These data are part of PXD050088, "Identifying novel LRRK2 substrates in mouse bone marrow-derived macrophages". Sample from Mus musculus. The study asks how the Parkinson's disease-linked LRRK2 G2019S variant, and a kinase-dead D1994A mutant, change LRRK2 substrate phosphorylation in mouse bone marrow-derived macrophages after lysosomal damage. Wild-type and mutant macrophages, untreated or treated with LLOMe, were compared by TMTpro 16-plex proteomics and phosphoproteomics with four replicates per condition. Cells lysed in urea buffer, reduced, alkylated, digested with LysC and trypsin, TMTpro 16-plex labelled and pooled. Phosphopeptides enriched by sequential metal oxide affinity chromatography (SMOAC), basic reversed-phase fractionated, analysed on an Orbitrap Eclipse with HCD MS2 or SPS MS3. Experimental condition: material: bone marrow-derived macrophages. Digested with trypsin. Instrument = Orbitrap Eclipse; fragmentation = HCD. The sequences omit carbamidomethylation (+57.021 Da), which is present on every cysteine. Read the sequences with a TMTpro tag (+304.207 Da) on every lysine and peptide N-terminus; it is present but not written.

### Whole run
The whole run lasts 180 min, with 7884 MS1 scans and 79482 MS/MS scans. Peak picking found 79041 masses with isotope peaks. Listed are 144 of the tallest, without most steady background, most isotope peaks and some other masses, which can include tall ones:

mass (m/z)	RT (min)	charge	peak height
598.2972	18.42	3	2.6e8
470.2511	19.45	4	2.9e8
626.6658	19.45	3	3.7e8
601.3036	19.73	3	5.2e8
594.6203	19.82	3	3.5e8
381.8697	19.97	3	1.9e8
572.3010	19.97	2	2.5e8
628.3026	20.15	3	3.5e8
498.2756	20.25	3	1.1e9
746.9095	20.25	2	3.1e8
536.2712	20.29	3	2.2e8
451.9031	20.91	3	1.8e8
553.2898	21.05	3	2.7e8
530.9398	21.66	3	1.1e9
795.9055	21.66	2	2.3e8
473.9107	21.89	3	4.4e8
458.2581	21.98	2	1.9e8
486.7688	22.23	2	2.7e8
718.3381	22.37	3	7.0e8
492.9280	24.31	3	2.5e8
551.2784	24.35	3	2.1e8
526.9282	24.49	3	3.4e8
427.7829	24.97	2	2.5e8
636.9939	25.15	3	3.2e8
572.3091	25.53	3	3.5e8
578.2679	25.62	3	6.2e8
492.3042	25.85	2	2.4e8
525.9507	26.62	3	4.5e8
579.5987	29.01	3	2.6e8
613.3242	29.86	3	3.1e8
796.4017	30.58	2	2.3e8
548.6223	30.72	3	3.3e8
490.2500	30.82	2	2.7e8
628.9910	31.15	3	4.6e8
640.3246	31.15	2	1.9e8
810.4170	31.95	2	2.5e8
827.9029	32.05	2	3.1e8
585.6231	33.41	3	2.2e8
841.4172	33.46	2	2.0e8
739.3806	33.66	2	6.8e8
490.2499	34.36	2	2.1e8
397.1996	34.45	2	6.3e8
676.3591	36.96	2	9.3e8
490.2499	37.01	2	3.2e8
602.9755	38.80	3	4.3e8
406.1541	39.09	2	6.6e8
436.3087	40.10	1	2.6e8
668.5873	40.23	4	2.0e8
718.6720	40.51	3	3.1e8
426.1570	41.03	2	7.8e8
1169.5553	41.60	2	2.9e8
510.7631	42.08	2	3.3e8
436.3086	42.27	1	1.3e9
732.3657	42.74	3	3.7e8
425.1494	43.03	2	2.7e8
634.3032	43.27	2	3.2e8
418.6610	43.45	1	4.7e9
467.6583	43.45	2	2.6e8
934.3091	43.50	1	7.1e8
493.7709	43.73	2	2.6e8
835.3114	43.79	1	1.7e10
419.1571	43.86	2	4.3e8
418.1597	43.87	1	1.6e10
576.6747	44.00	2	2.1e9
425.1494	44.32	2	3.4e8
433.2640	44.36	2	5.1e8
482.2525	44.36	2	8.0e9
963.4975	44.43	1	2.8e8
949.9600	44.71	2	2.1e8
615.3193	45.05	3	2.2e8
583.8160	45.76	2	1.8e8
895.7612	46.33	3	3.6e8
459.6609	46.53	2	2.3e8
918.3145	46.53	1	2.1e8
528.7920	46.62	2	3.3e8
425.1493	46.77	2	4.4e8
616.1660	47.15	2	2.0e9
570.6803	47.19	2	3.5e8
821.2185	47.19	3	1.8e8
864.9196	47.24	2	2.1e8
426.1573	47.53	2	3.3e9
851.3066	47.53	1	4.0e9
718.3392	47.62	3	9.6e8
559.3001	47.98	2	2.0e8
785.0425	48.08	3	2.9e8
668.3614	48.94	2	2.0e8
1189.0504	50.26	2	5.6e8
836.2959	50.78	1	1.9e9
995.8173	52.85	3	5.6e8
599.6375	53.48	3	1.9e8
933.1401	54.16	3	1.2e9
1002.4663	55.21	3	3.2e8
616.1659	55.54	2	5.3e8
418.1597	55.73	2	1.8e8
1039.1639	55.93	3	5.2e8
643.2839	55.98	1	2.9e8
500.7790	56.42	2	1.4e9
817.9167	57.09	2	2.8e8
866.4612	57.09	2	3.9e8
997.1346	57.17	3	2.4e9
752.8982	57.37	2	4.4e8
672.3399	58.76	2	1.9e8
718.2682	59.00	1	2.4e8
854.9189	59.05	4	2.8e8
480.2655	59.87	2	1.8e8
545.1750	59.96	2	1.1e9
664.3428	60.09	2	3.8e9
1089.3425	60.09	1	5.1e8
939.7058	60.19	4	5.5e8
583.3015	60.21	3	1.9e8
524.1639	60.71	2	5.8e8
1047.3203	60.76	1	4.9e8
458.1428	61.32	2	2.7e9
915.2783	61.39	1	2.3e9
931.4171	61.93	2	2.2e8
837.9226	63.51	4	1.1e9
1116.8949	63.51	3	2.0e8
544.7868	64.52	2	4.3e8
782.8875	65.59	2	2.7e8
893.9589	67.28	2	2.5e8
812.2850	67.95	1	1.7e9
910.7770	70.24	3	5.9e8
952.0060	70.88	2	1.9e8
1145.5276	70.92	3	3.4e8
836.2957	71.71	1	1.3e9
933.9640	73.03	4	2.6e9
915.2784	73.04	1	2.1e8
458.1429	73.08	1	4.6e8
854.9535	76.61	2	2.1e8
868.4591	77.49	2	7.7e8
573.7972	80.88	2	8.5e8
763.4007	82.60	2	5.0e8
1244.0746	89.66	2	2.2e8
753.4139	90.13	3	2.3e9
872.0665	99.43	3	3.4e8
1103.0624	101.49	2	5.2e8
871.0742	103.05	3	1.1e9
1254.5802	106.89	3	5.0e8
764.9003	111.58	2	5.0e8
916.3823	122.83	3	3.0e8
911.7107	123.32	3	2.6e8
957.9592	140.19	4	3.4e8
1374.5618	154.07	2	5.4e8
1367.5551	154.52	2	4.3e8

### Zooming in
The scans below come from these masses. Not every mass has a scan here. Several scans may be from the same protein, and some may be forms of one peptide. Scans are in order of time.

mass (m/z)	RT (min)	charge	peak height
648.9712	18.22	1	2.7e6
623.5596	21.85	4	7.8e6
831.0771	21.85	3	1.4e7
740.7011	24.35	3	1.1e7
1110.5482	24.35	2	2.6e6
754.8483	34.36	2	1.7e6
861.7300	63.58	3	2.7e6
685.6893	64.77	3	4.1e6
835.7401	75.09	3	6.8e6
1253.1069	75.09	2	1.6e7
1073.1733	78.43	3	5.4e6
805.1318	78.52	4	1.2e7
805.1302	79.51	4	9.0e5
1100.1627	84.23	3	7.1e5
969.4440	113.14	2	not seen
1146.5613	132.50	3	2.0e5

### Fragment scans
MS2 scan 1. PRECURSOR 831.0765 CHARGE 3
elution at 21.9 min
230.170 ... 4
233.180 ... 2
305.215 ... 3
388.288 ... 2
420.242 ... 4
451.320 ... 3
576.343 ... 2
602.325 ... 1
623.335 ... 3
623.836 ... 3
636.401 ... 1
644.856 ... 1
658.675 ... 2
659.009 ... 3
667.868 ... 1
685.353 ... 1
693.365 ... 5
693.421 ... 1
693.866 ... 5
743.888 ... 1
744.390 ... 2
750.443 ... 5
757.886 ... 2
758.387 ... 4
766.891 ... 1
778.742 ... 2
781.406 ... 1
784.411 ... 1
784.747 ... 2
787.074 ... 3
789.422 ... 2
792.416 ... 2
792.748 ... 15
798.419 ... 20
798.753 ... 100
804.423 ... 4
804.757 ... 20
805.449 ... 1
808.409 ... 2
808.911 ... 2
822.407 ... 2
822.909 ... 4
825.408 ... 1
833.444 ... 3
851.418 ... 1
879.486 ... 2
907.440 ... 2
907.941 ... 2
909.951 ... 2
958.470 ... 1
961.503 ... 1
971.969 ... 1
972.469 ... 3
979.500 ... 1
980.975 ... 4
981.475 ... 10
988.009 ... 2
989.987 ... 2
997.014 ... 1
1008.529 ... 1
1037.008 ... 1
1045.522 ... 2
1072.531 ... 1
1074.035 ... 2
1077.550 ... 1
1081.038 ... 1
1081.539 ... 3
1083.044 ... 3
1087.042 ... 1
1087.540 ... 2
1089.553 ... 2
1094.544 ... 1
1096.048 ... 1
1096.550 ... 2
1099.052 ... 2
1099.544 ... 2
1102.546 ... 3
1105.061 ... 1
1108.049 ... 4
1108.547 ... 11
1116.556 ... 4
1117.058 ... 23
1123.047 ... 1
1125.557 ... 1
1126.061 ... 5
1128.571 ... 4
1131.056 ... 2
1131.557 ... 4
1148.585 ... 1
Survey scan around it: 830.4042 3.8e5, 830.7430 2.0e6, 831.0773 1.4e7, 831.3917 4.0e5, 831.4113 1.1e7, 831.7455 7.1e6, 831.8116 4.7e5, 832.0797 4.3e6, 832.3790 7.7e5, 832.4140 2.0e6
Hits: {"DRQEQQRAS[+79.9663]EEGGGQK": "secure, 99%"}
Protein: Golgi membrane protein 1 (Golm1, Q91XA2)
Interpreted peaks: whole tag (305.215); b1 (420.242); y1 (451.320); b2 (576.343); b7^2 (623.335); b7^2 iso1 (623.836); y3 (636.401); b9-98^2 (693.365); y4 (693.421); b9-98^2 iso1 (693.866); y5 (750.443); b10-98^2 (757.886); parent-98^3 (798.419); a4 (805.449); b11-98^2 (822.407); b11-98^2 iso1 (822.909); parent-17^3 (825.408); b4 (833.444); y6 (879.486); b14-98^2 (907.941); b5 (961.503); b15-98^2 (971.969); y7 (1008.529); b6-17 (1072.531); y8-98 (1077.550); b6 (1089.553); y9-98 (1148.585)

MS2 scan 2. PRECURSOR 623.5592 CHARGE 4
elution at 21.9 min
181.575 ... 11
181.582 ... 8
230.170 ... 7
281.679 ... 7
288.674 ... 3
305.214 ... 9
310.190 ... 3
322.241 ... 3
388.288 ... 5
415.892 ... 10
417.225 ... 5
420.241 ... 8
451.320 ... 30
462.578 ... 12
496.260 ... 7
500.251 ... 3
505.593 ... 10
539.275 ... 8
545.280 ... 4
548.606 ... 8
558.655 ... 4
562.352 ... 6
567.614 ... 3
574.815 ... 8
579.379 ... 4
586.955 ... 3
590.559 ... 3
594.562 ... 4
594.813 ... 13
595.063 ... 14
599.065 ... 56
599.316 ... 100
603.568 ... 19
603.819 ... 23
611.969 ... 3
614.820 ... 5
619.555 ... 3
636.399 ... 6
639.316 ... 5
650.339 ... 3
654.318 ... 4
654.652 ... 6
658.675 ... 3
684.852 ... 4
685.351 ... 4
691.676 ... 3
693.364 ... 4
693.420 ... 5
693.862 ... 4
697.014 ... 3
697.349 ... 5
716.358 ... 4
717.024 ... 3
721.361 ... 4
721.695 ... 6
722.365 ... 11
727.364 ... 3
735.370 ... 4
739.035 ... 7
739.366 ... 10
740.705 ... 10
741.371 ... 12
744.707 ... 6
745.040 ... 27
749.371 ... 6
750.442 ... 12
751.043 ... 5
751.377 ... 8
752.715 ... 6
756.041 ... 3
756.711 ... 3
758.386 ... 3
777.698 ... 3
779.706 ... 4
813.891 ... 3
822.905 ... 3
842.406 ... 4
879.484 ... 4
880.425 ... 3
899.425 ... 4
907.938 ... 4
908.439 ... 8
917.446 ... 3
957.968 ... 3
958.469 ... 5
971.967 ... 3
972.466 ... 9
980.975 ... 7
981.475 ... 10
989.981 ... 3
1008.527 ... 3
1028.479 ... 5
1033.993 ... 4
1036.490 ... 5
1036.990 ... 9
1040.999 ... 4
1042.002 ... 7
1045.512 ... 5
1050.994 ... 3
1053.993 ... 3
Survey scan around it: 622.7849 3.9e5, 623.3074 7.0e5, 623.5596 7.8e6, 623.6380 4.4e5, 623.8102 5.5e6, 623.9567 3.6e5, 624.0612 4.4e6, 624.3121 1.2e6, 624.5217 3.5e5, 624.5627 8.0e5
Same neutral mass as scan 1, in a different charge state and at about the same time. Shared peaks include scan 1's b1, y1, y3, y4, y5, y6 and y7.
Hits: {"DRQEQQRAS[+79.9663]EEGGGQK": "secure, 99%"}
Protein: Golgi membrane protein 1 (Golm1, Q91XA2)
Interpreted peaks: y2-17^2 (281.679); b2^2 (288.674); whole tag (305.214); y3-17^2 (310.190); b7^3 (415.892); b4^2 (417.225); b1 (420.241); y1 (451.320); y8-98^2 (539.275); b6^2 (545.280); y2-17 (562.352); y2 (579.379); parent-98^4 (599.065); parent-98^4 iso1 (599.316); b7-17^2 (614.820); y3 (636.399); b8-17^2 (650.339); b9-98^2 (693.364); y4 (693.420); b9-98^2 iso1 (693.862); y5 (750.442); y6 (879.484); b14-98^2 (907.938); b14-98^2 iso1 (908.439); b15-98^2 (971.967); y7 (1008.527); y15^2 (1036.490); y15^2 iso1 (1036.990)

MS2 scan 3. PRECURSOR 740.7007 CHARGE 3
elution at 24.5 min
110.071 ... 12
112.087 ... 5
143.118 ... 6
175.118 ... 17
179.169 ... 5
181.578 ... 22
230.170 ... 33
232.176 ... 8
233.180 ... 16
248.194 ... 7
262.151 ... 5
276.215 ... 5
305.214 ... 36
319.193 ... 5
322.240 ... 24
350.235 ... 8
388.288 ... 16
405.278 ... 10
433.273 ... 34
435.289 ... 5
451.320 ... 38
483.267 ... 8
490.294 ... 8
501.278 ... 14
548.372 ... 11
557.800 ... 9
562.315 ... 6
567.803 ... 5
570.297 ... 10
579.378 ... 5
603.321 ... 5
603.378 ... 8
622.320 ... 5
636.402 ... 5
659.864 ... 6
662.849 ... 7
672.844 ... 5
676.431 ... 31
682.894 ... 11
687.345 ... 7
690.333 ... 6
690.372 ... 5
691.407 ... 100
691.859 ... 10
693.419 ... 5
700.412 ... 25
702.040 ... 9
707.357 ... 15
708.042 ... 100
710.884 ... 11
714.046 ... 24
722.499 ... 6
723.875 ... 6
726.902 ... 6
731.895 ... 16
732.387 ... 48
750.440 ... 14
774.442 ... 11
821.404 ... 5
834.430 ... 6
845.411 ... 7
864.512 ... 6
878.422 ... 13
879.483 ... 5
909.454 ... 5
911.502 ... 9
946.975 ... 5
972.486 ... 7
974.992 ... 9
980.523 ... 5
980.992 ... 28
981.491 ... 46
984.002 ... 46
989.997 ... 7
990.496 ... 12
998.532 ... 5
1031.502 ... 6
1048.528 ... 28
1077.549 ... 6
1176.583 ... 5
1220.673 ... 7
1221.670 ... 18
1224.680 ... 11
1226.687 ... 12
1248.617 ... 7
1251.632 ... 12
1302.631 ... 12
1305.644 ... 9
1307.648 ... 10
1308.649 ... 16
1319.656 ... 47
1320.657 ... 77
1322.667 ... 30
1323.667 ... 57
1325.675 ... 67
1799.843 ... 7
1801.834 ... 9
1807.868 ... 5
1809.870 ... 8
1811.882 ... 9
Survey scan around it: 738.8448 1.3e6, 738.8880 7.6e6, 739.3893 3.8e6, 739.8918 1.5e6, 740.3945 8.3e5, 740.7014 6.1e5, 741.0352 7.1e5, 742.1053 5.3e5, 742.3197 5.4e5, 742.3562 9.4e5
Relative to scan 1, this peptide measures about 271.13 Da lighter. The peaks in common include scan 1's y1, y3, y4, y5 and y6. Moved by the same mass: scan 1's b4 to 562.315 (b2 here), b5 to 690.372 (b3 here).
Hits: {"QEQQRAS[+79.9663]EEGGGQK": "secure, 99%"}
Protein: Golgi membrane protein 1 (Golm1, Q91XA2)
Interpreted peaks: R-17 immonium (112.087); whole tag (305.214); a1 (405.278); b1 (433.273); y1 (451.320); b7-98^2 (557.800); b2 (562.315); y2 (579.378); b8-98^2 (622.320); y3 (636.402); b3 (690.372); y4 (693.419); parent-98^3 (708.042); y5 (750.440); y6 (879.483); y8-98 (1077.549)

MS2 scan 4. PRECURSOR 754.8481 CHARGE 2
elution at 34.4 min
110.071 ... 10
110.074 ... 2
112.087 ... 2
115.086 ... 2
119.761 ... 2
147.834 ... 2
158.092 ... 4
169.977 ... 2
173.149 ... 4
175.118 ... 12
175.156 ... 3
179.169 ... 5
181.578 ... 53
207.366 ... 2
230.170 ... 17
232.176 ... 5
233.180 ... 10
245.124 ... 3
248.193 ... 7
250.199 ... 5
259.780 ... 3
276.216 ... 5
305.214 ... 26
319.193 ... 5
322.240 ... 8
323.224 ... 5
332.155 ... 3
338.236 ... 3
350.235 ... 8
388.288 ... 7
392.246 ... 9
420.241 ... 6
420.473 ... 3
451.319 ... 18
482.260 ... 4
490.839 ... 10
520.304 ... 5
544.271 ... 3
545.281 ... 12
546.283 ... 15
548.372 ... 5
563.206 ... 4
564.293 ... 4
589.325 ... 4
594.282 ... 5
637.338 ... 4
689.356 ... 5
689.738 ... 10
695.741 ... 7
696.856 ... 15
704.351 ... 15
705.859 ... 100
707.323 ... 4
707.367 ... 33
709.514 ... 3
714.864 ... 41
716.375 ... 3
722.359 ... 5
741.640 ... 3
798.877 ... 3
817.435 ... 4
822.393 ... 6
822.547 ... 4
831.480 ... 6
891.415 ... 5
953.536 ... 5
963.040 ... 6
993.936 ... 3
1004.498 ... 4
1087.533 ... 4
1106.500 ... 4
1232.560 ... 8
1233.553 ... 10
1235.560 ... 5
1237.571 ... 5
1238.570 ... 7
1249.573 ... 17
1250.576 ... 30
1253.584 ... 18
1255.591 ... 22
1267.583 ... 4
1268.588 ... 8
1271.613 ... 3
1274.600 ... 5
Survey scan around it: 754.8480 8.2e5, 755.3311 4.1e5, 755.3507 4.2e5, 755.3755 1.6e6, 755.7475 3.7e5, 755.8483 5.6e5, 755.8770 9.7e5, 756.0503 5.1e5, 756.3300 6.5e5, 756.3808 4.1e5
Hits: {"SQS[+79.9663]DLSSASSR": "secure, 99%"}
Protein: Phosphatase and actin regulator (Phactr2, Q91VK6)
Interpreted peaks: R-17 immonium (112.087); y1-17 (158.092); y1 (175.118); y2-17 (245.124); whole tag (305.214); y3-17 (332.155); b1 (392.246); b2 (520.304); b3-98 (589.325); y6 (594.282); y7-18 (689.356); b4-98 (704.351); parent-98^2 (705.859); y7 (707.367); b5-98 (817.435); y8 (822.393); y9-98 (891.415)

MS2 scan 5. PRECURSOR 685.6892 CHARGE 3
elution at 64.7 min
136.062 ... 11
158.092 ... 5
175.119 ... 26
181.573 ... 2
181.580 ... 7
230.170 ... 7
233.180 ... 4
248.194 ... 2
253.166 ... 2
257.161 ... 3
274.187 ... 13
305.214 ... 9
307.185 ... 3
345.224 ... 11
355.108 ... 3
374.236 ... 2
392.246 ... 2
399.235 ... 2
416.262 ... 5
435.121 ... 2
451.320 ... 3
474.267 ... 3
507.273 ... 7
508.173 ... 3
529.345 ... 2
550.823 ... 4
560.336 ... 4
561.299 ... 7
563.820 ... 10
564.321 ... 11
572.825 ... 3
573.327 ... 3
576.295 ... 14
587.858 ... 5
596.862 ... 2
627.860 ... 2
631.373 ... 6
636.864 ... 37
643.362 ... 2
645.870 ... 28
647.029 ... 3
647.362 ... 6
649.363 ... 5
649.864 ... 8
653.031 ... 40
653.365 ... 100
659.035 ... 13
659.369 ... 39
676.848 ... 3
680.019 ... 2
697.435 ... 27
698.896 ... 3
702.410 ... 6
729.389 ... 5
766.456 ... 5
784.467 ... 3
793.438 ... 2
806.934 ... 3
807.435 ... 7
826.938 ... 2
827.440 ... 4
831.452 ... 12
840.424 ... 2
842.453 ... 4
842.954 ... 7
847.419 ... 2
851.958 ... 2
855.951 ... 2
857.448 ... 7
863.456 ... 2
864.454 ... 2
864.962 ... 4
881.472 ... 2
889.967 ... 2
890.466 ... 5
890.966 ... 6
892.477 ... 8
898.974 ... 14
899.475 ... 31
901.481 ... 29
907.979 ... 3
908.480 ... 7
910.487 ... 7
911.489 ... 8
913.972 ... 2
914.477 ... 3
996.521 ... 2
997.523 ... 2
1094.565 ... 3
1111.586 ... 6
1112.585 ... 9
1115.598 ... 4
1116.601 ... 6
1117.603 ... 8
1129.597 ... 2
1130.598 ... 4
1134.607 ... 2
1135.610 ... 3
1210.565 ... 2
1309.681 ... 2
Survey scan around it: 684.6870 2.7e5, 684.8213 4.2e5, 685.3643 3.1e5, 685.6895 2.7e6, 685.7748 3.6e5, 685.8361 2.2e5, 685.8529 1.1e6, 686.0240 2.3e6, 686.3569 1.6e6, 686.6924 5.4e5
Hits: {"PGTAAELRQS[+79.9663]VSEAVR": "secure, 99%"}
Protein: Dedicator of cytokinesis protein 11 (Dock11, A2AF47)
Interpreted peaks: y1-17 (158.092); y1 (175.119); y2-17 (257.161); y2 (274.187); whole tag (305.214); y3 (345.224); int(ELR) (399.235); y4 (474.267); y9-98^2 (507.273); b8^2 (550.823); b3 (560.336); y5 (561.299); y10-98^2 (563.820); y10-98^2 iso1 (564.321); b4 (631.373); b10-98^2 (649.363); parent-98^3 (653.031); parent-17^3 (680.019); b11-98^2 (698.896); b5 (702.410); y7-98 (729.389); b13-98^2 (806.934); b6 (831.452); b14-98^2 (842.453); b14-98^2 iso1 (842.954); y8-98 (857.448)

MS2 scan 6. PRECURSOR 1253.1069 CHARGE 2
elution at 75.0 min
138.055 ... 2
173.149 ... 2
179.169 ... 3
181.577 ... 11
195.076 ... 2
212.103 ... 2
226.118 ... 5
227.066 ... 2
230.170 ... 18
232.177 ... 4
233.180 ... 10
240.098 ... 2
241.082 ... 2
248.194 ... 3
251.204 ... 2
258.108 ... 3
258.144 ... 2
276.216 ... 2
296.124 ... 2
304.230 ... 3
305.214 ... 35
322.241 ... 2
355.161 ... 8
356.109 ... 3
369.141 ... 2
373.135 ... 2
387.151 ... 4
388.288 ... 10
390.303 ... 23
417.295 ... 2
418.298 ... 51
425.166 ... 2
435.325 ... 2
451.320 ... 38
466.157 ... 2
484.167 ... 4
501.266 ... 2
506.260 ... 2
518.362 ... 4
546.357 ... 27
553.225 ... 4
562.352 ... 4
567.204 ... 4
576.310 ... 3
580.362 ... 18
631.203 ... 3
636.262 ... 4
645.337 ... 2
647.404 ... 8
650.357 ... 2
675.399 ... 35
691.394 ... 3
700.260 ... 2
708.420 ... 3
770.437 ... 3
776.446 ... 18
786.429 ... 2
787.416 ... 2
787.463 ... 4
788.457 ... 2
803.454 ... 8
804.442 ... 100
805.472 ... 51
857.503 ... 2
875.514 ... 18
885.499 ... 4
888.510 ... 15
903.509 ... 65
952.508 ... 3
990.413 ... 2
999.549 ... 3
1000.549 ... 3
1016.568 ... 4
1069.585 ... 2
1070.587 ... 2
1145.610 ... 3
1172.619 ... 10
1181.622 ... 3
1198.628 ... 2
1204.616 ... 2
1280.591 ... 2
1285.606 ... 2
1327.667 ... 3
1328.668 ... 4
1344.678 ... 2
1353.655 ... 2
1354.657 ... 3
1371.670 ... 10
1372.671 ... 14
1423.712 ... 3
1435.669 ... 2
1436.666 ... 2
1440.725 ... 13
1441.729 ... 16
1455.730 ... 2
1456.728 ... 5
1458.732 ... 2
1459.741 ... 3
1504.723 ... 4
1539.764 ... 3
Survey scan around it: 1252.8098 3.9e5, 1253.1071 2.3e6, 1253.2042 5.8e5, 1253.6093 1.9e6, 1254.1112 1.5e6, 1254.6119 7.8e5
Hits: {"LQEEVPS[+79.9663]EEQM[+15.9949]PQEK": "secure, 99%"}
Protein: Golgi membrane protein 1 (Golm1, Q91XA2)
Interpreted peaks: int(PQ) (226.118); int(QE-18) (240.098); int(QE) (258.108); whole tag (305.214); int(PQE) (355.161); int(QEE-18) (369.141); int(QEE) (387.151); a1 (390.303); b1 (418.298); y1 (451.320); a2 (518.362); b2 (546.357); y2-18 (562.352); y2 (580.362); a3 (647.404); b3 (675.399); y3-17 (691.394); y3 (708.420); a4 (776.446); b4-18 (786.429); b4-17 (787.416); y4-18 (787.463); b4 (804.442); y4 (805.472); a5 (875.514); b5-18 (885.499); y5-64 (888.510); b5 (903.509); y5 (952.508); y6-64 (1016.568); b7-98 (1069.585); b7-98 iso1 (1070.587); y7-64 (1145.610); b8-98 (1198.628); b9-98 (1327.667); b10-98 (1455.730); y10-98 (1504.723)

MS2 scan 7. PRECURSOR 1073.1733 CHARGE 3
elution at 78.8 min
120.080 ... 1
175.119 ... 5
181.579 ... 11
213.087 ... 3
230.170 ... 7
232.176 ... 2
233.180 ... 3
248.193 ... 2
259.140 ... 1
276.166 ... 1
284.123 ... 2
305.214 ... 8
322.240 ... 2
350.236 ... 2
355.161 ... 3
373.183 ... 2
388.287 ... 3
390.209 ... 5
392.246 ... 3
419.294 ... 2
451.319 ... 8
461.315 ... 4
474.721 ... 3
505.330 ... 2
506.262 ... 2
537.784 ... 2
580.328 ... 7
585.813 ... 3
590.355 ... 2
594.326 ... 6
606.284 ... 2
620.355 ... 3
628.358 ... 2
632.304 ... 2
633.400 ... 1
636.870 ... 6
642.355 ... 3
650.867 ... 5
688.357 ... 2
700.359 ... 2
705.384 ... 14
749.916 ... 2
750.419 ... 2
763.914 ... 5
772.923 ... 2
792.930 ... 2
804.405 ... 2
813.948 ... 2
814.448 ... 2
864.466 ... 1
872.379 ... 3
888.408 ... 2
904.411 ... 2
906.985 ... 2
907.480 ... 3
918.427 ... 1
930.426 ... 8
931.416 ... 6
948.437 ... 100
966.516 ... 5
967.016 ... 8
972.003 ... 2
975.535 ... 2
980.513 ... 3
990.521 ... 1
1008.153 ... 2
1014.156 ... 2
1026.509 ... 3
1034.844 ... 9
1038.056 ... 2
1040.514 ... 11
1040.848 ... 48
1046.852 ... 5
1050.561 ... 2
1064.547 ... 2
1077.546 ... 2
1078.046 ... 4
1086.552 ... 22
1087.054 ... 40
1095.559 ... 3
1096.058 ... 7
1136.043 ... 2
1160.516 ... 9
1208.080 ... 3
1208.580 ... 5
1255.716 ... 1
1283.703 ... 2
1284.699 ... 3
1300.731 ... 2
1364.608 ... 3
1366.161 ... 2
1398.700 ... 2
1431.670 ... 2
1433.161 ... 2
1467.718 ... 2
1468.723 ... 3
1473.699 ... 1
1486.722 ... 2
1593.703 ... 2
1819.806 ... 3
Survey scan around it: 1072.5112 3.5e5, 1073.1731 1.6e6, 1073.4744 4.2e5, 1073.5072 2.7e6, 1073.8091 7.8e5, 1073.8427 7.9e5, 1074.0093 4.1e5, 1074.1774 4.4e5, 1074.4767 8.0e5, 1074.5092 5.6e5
Hits: {"REDS[+79.9663]RGSLIPEGATGFPDPGSTSENTR": "favoured, 65%", "REDSRGS[+79.9663]LIPEGATGFPDPGSTSENTR": "outside chance, 35%"}
Localization is not certain.
Protein: Dedicator of cytokinesis protein 11 (Dock11, A2AF47)
Interpreted peaks under the best match: F immonium (120.080); y1 (175.119); int(PD) (213.087); y2-17 (259.140); y2 (276.166); int(PEG) (284.123); whole tag (305.214); int(PEGA) (355.161); y3-17 (373.183); y3 (390.209); b1 (461.315); y9^2 (474.721); b7-98^2 (537.784); b2 (590.355); b8-98^2 (594.326); y5 (606.284); b9-98^2 (650.867); b3-17 (688.357); b3 (705.384); b11-98^2 (763.914); b4 (872.379); b15-98^2 (906.985); b15-98^2 iso1 (907.480); y9-18 (930.426); y9-17 (931.416); y9 (948.437); b16-98^2 (980.513); parent-98^3 (1040.514); b18-98^2 (1086.552); b18-98^2 iso1 (1087.054); y11 (1160.516); y24-98^2 (1208.080); y24-98^2 iso1 (1208.580); b9-98 (1300.731); y13 (1364.608); b9 (1398.700); y16 (1593.703); y18 (1819.806)

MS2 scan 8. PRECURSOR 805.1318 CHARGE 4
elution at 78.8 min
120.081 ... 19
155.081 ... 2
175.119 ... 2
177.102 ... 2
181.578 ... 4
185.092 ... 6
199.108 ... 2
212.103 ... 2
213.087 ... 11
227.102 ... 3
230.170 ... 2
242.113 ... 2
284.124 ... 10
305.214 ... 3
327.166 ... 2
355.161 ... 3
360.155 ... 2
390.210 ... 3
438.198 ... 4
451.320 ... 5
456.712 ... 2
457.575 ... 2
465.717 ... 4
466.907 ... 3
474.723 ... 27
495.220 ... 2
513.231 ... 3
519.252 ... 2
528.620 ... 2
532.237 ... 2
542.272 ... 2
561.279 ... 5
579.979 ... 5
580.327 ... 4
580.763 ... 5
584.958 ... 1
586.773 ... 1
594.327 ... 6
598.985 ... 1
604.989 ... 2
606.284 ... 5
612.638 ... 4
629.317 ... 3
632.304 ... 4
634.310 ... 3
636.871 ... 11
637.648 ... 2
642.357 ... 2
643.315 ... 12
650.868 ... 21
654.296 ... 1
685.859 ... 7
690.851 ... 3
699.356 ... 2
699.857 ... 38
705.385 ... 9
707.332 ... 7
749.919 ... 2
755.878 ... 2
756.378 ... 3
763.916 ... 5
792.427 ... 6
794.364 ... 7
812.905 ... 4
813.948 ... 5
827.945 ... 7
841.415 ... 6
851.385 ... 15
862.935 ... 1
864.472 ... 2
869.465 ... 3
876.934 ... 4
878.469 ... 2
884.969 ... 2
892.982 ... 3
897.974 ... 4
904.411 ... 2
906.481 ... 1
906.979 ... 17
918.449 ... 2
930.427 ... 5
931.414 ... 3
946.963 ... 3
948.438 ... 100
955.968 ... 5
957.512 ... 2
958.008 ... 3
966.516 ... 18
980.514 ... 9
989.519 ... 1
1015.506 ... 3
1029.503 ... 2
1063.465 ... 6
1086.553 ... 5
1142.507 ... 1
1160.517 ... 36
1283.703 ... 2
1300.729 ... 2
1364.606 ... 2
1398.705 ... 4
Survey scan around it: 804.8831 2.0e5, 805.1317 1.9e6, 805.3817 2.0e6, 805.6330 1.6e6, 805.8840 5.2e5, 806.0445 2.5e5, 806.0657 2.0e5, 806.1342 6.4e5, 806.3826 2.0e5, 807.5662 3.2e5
Hits: {"REDS[+79.9663]RGSLIPEGATGFPDPGSTSENTR": "probable, 85%", "REDSRGS[+79.9663]LIPEGATGFPDPGSTSENTR": "outside chance, 15%"}
Localization is not certain.
Protein: Dedicator of cytokinesis protein 11 (Dock11, A2AF47)
Interpreted peaks under the best match: F immonium (120.081); int(PG) (155.081); y1 (175.119); int(PD-28) (185.092); int(PE-28) (199.108); int(PD) (213.087); int(PE) (227.102); int(PGS) (242.113); int(PEG) (284.124); whole tag (305.214); int(PEGA) (355.161); int(FPD) (360.155); y3 (390.210); y9-18^2 (465.717); b9^3 (466.907); y9^2 (474.723); int(PEGATG) (513.231); y4 (519.252); y10^2 (532.237); b11^3 (542.272); b12^3 (561.279); y11^2 (580.763); b13^3 (584.958); b7^2 (586.773); b8-98^2 (594.327); y5 (606.284); b8-18^2 (634.310); b15^3 (637.648); b8^2 (643.315); b9-98^2 (650.868); y12^2 (654.296); b9-18^2 (690.851); b9^2 (699.857); b3 (705.385); y6 (707.332); b11-98^2 (763.916); b12-98^2 (792.427); y7 (794.364); b11^2 (812.905); b13-98^2 (827.945); b12^2 (841.415); y8 (851.385); b13^2 (876.934); b14-98^2 (878.469); b15-98^2 (906.979); b14-18^2 (918.449); y9-18 (930.427); y9-17 (931.414); b15-18^2 (946.963); y9 (948.438); b15^2 (955.968); b16-98^2 (980.514); b16^2 (1029.503); y10 (1063.465); b18-98^2 (1086.553); y11-18 (1142.507); y11 (1160.517); b9-98 (1300.729); y13 (1364.606); b9 (1398.705)

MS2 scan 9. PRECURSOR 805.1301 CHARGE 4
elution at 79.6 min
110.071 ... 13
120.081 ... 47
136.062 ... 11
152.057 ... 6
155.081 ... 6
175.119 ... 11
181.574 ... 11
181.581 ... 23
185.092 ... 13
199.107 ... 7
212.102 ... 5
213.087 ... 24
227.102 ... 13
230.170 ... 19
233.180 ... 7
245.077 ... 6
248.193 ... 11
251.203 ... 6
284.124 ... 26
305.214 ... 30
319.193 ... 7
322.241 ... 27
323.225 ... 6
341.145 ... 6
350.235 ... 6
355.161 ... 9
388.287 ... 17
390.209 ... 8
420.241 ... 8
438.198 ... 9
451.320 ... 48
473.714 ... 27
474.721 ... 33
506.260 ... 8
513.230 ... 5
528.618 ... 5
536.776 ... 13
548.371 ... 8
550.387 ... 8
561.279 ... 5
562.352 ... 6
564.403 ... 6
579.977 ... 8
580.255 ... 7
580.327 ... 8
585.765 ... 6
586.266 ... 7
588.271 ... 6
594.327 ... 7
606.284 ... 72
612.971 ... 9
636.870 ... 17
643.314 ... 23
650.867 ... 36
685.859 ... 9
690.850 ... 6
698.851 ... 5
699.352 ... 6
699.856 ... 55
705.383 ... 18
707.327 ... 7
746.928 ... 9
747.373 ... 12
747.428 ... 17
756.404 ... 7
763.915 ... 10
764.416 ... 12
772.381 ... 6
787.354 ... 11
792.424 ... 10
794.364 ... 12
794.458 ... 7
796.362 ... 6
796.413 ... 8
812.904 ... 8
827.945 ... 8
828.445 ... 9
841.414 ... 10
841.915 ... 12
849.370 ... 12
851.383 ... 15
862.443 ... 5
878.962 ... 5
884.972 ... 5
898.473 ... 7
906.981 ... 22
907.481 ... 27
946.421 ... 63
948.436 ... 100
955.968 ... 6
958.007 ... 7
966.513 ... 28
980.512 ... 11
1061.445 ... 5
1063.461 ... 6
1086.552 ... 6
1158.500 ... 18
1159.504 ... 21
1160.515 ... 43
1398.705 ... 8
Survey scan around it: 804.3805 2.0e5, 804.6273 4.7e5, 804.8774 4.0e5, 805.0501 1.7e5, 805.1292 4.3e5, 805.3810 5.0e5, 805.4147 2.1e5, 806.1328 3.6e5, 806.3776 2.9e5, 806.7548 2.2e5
Same precursor as scan 8. The peaks in common include scan 8's y5, y6, y7, y8, y9, y9^2, y10 and y11.
Hits: {"REDS[+79.9663]RGSLIPEGATGFPDPGSTSENTR": "favoured, 75%", "REDSRGS[+79.9663]LIPEGATGFPDPGSTSENTR": "outside chance, 25%"}
Localization is not certain.
Protein: Dedicator of cytokinesis protein 11 (Dock11, A2AF47)
Interpreted peaks under the best match: F immonium (120.081); int(PG) (155.081); y1 (175.119); int(PD-28) (185.092); int(PE-28) (199.107); int(PD) (213.087); int(PE) (227.102); int(ED) (245.077); int(PEG) (284.124); whole tag (305.214); int(PEGA) (355.161); y3 (390.209); y9^2 (474.721); int(PEGATG) (513.230); b12^3 (561.279); y5-18 (588.271); b8-98^2 (594.327); y5 (606.284); b8^2 (643.314); b9-98^2 (650.867); b9-18^2 (690.850); b9^2 (699.856); b3 (705.383); y6 (707.327); b11-98^2 (763.915); b11-98^2 iso1 (764.416); b12-98^2 (792.424); y7 (794.364); b11^2 (812.904); b13-98^2 (827.945); b13-98^2 iso1 (828.445); b12^2 (841.414); b12^2 iso1 (841.915); y8 (851.383); b15-98^2 (906.981); b15-98^2 iso1 (907.481); y9 (948.436); b15^2 (955.968); b16-98^2 (980.512); y10 (1063.461); b18-98^2 (1086.552); y11 (1160.515); b9 (1398.705)

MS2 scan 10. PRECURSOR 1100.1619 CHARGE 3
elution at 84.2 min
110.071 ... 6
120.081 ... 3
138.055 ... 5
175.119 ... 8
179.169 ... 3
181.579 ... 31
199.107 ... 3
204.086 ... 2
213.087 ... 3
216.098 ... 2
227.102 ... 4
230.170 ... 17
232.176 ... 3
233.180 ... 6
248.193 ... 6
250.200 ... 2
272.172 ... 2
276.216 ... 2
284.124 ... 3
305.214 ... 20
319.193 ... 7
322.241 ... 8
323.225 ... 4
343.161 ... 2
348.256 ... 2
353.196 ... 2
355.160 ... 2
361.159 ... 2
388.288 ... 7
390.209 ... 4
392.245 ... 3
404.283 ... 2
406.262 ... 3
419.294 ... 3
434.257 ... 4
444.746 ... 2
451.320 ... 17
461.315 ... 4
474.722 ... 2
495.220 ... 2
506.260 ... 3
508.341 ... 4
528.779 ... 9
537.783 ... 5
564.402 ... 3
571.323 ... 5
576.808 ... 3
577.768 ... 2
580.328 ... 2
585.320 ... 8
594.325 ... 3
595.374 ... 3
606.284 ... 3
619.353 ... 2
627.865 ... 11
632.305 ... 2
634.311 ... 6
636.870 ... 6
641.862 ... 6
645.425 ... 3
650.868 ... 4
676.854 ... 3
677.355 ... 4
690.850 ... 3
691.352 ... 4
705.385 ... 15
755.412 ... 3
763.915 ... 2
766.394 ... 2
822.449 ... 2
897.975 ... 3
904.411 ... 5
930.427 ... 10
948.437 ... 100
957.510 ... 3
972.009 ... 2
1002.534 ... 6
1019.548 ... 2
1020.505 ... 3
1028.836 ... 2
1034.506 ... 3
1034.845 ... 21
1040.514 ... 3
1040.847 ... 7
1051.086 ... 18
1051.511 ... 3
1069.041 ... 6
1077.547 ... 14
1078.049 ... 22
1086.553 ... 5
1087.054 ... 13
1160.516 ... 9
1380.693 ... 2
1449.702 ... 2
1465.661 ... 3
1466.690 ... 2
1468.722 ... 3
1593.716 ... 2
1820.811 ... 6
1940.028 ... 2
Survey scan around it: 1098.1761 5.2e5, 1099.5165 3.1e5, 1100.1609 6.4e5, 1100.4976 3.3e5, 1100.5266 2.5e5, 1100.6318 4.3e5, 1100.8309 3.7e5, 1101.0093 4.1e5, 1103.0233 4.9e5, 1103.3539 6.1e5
Hits: {"REDS[+79.9663]RGS[+79.9663]LIPEGATGFPDPGSTSENTR isolated at M+1": "favoured, 80%", "REDSRGS[+79.9663]LIPEGAT[+79.9663]GFPDPGSTSENTR isolated at M+1": "outside chance, 10%", "REDS[+79.9663]RGSLIPEGAT[+79.9663]GFPDPGSTSENTR isolated at M+1": "outside chance, 10%"}
Localization is not certain.
Protein: Dedicator of cytokinesis protein 11 (Dock11, A2AF47)
Interpreted peaks under the best match: F immonium (120.081); y1 (175.119); int(PEG) (284.124); whole tag (305.214); int(PGST) (343.161); b3^2 (353.196); int(PEGA) (355.160); y3 (390.209); b1 (461.315); y9^2 (474.722); b7-98^2 (577.768); y5 (606.284); b8-98^2 (634.311); b9-98^2 (690.850); b9-98^2 iso1 (691.352); b3 (705.385); y9-18 (930.427); y9 (948.437); b16-98^2 (1020.505); y11 (1160.516); b9-98 (1380.693); y14 (1465.661); y16 (1593.716)

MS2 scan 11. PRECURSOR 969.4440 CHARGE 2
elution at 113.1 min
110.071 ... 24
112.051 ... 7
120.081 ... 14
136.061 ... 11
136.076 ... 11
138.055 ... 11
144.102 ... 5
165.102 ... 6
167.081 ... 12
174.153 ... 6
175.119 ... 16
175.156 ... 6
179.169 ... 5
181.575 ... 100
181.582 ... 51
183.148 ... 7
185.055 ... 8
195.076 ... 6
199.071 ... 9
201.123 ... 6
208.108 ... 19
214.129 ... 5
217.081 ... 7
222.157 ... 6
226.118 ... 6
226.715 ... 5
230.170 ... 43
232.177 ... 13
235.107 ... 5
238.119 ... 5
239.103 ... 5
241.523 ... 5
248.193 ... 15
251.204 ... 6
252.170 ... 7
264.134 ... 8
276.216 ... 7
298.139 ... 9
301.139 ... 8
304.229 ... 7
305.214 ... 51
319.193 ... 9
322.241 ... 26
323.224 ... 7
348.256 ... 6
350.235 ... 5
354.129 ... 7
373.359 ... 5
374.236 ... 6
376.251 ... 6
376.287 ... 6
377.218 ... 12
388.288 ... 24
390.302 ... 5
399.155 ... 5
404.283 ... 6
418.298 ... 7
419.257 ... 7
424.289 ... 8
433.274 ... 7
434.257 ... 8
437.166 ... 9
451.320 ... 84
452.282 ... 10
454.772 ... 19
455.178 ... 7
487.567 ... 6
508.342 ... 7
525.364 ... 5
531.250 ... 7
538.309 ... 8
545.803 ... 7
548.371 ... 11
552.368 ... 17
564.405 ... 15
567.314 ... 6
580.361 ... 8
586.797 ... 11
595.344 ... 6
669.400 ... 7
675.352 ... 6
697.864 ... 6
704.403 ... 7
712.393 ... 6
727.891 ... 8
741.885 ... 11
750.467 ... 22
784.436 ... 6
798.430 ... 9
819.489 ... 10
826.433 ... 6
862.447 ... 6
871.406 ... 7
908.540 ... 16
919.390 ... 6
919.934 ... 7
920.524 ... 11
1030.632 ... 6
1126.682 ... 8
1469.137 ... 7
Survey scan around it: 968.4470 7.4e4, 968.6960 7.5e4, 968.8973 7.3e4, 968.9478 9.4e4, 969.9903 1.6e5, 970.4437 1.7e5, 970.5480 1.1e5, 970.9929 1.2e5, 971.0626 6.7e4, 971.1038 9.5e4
Hits: no reliable match

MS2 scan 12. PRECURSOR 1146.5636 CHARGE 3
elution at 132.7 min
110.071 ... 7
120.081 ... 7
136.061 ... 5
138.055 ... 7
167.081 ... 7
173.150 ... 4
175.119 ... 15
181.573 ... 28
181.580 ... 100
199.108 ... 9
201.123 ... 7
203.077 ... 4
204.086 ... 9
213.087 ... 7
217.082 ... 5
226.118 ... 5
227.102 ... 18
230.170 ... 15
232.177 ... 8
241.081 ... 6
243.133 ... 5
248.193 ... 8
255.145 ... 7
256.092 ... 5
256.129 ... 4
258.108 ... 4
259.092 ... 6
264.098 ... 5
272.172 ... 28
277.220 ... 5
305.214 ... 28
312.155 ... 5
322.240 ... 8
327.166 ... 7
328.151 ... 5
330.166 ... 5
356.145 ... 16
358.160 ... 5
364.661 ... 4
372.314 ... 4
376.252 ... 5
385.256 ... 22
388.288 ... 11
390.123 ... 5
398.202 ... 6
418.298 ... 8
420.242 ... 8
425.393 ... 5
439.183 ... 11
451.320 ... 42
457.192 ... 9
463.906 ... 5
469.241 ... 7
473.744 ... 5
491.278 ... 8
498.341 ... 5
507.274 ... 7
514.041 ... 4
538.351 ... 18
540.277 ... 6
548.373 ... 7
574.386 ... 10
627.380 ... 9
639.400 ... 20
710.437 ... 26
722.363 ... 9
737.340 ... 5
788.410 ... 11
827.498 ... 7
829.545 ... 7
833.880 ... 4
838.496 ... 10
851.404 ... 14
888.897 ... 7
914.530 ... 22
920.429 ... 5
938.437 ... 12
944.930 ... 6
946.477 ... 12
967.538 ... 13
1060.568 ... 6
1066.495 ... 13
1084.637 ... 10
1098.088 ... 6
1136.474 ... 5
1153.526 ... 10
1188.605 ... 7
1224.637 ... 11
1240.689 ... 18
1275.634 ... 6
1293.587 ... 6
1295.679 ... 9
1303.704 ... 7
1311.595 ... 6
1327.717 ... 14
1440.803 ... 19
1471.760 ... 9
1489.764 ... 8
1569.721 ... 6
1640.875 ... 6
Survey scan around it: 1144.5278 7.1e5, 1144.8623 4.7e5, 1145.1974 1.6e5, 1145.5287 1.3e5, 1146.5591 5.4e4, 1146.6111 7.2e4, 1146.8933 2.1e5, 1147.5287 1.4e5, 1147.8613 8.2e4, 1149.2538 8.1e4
Hits: {"GELS[+79.9663]DTGIESLTPEETVAGAEEQATSK": "favoured, 75%", "GELSDT[+79.9663]GIESLTPEETVAGAEEQATSK": "outside chance, 20%"}
Localization is not certain.
Protein: Phosphatase and actin regulator (Phactr2, Q91VK6)
Interpreted peaks under the best match: int(GAE) (258.108); whole tag (305.214); int(IES-18) (312.155); int(TPE) (328.151); int(IES) (330.166); int(PEE) (356.145); y1 (451.320); int(TPEE) (457.192); b2 (491.278); y2 (538.351); y7-17^2 (540.277); y3 (639.400); y4 (710.437); b5-98 (788.410); y5 (838.496); b7-98 (946.477); y6 (967.538); b9-98 (1188.605); y9 (1224.637); b10-98 (1275.634); y10 (1295.679); b12-98 (1489.764)

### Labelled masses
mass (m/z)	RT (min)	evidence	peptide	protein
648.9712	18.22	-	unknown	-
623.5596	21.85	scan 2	DRQEQQRAS[+79.9663]EEGGGQK	Golm1
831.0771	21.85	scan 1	DRQEQQRAS[+79.9663]EEGGGQK	Golm1
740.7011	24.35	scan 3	QEQQRAS[+79.9663]EEGGGQK	Golm1
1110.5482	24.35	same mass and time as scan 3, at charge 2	QEQQRAS[+79.9663]EEGGGQK	Golm1
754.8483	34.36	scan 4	SQS[+79.9663]DLSSASSR	Phactr2
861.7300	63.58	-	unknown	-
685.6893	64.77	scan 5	PGTAAELRQS[+79.9663]VSEAVR	Dock11
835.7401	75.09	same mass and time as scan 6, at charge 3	LQEEVPS[+79.9663]EEQM[+15.9949]PQEK	Golm1
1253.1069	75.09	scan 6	LQEEVPS[+79.9663]EEQM[+15.9949]PQEK	Golm1
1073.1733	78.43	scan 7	REDS[+79.9663]RGSLIPEGATGFPDPGSTSENTR (site uncertain)	Dock11
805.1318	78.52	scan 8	REDS[+79.9663]RGSLIPEGATGFPDPGSTSENTR (site uncertain)	Dock11
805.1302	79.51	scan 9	REDS[+79.9663]RGSLIPEGATGFPDPGSTSENTR (site uncertain)	Dock11
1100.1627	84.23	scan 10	REDS[+79.9663]RGS[+79.9663]LIPEGATGFPDPGSTSENTR isolated at M+1 (site uncertain)	Dock11
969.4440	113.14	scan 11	unknown	-
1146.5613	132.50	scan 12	GELS[+79.9663]DTGIESLTPEETVAGAEEQATSK (site uncertain)	Phactr2

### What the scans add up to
- Scans 1, 2, 3 and 6: 3 peptides of Golgi membrane protein 1 (Golm1, Q91XA2). These scans cover residues 207-221 and 311-326 of its 393 residues.
- Scans 4 and 12: 2 peptides of Phosphatase and actin regulator (Phactr2, Q91VK6). These scans cover residues 100-110 and 334-360 of its 673 residues.
- Scans 5, 7, 8, 9 and 10: 2 peptides of Dedicator of cytokinesis protein 11 (Dock11, A2AF47). These scans cover residues 14-29 and 1234-1260 of its 2073 residues.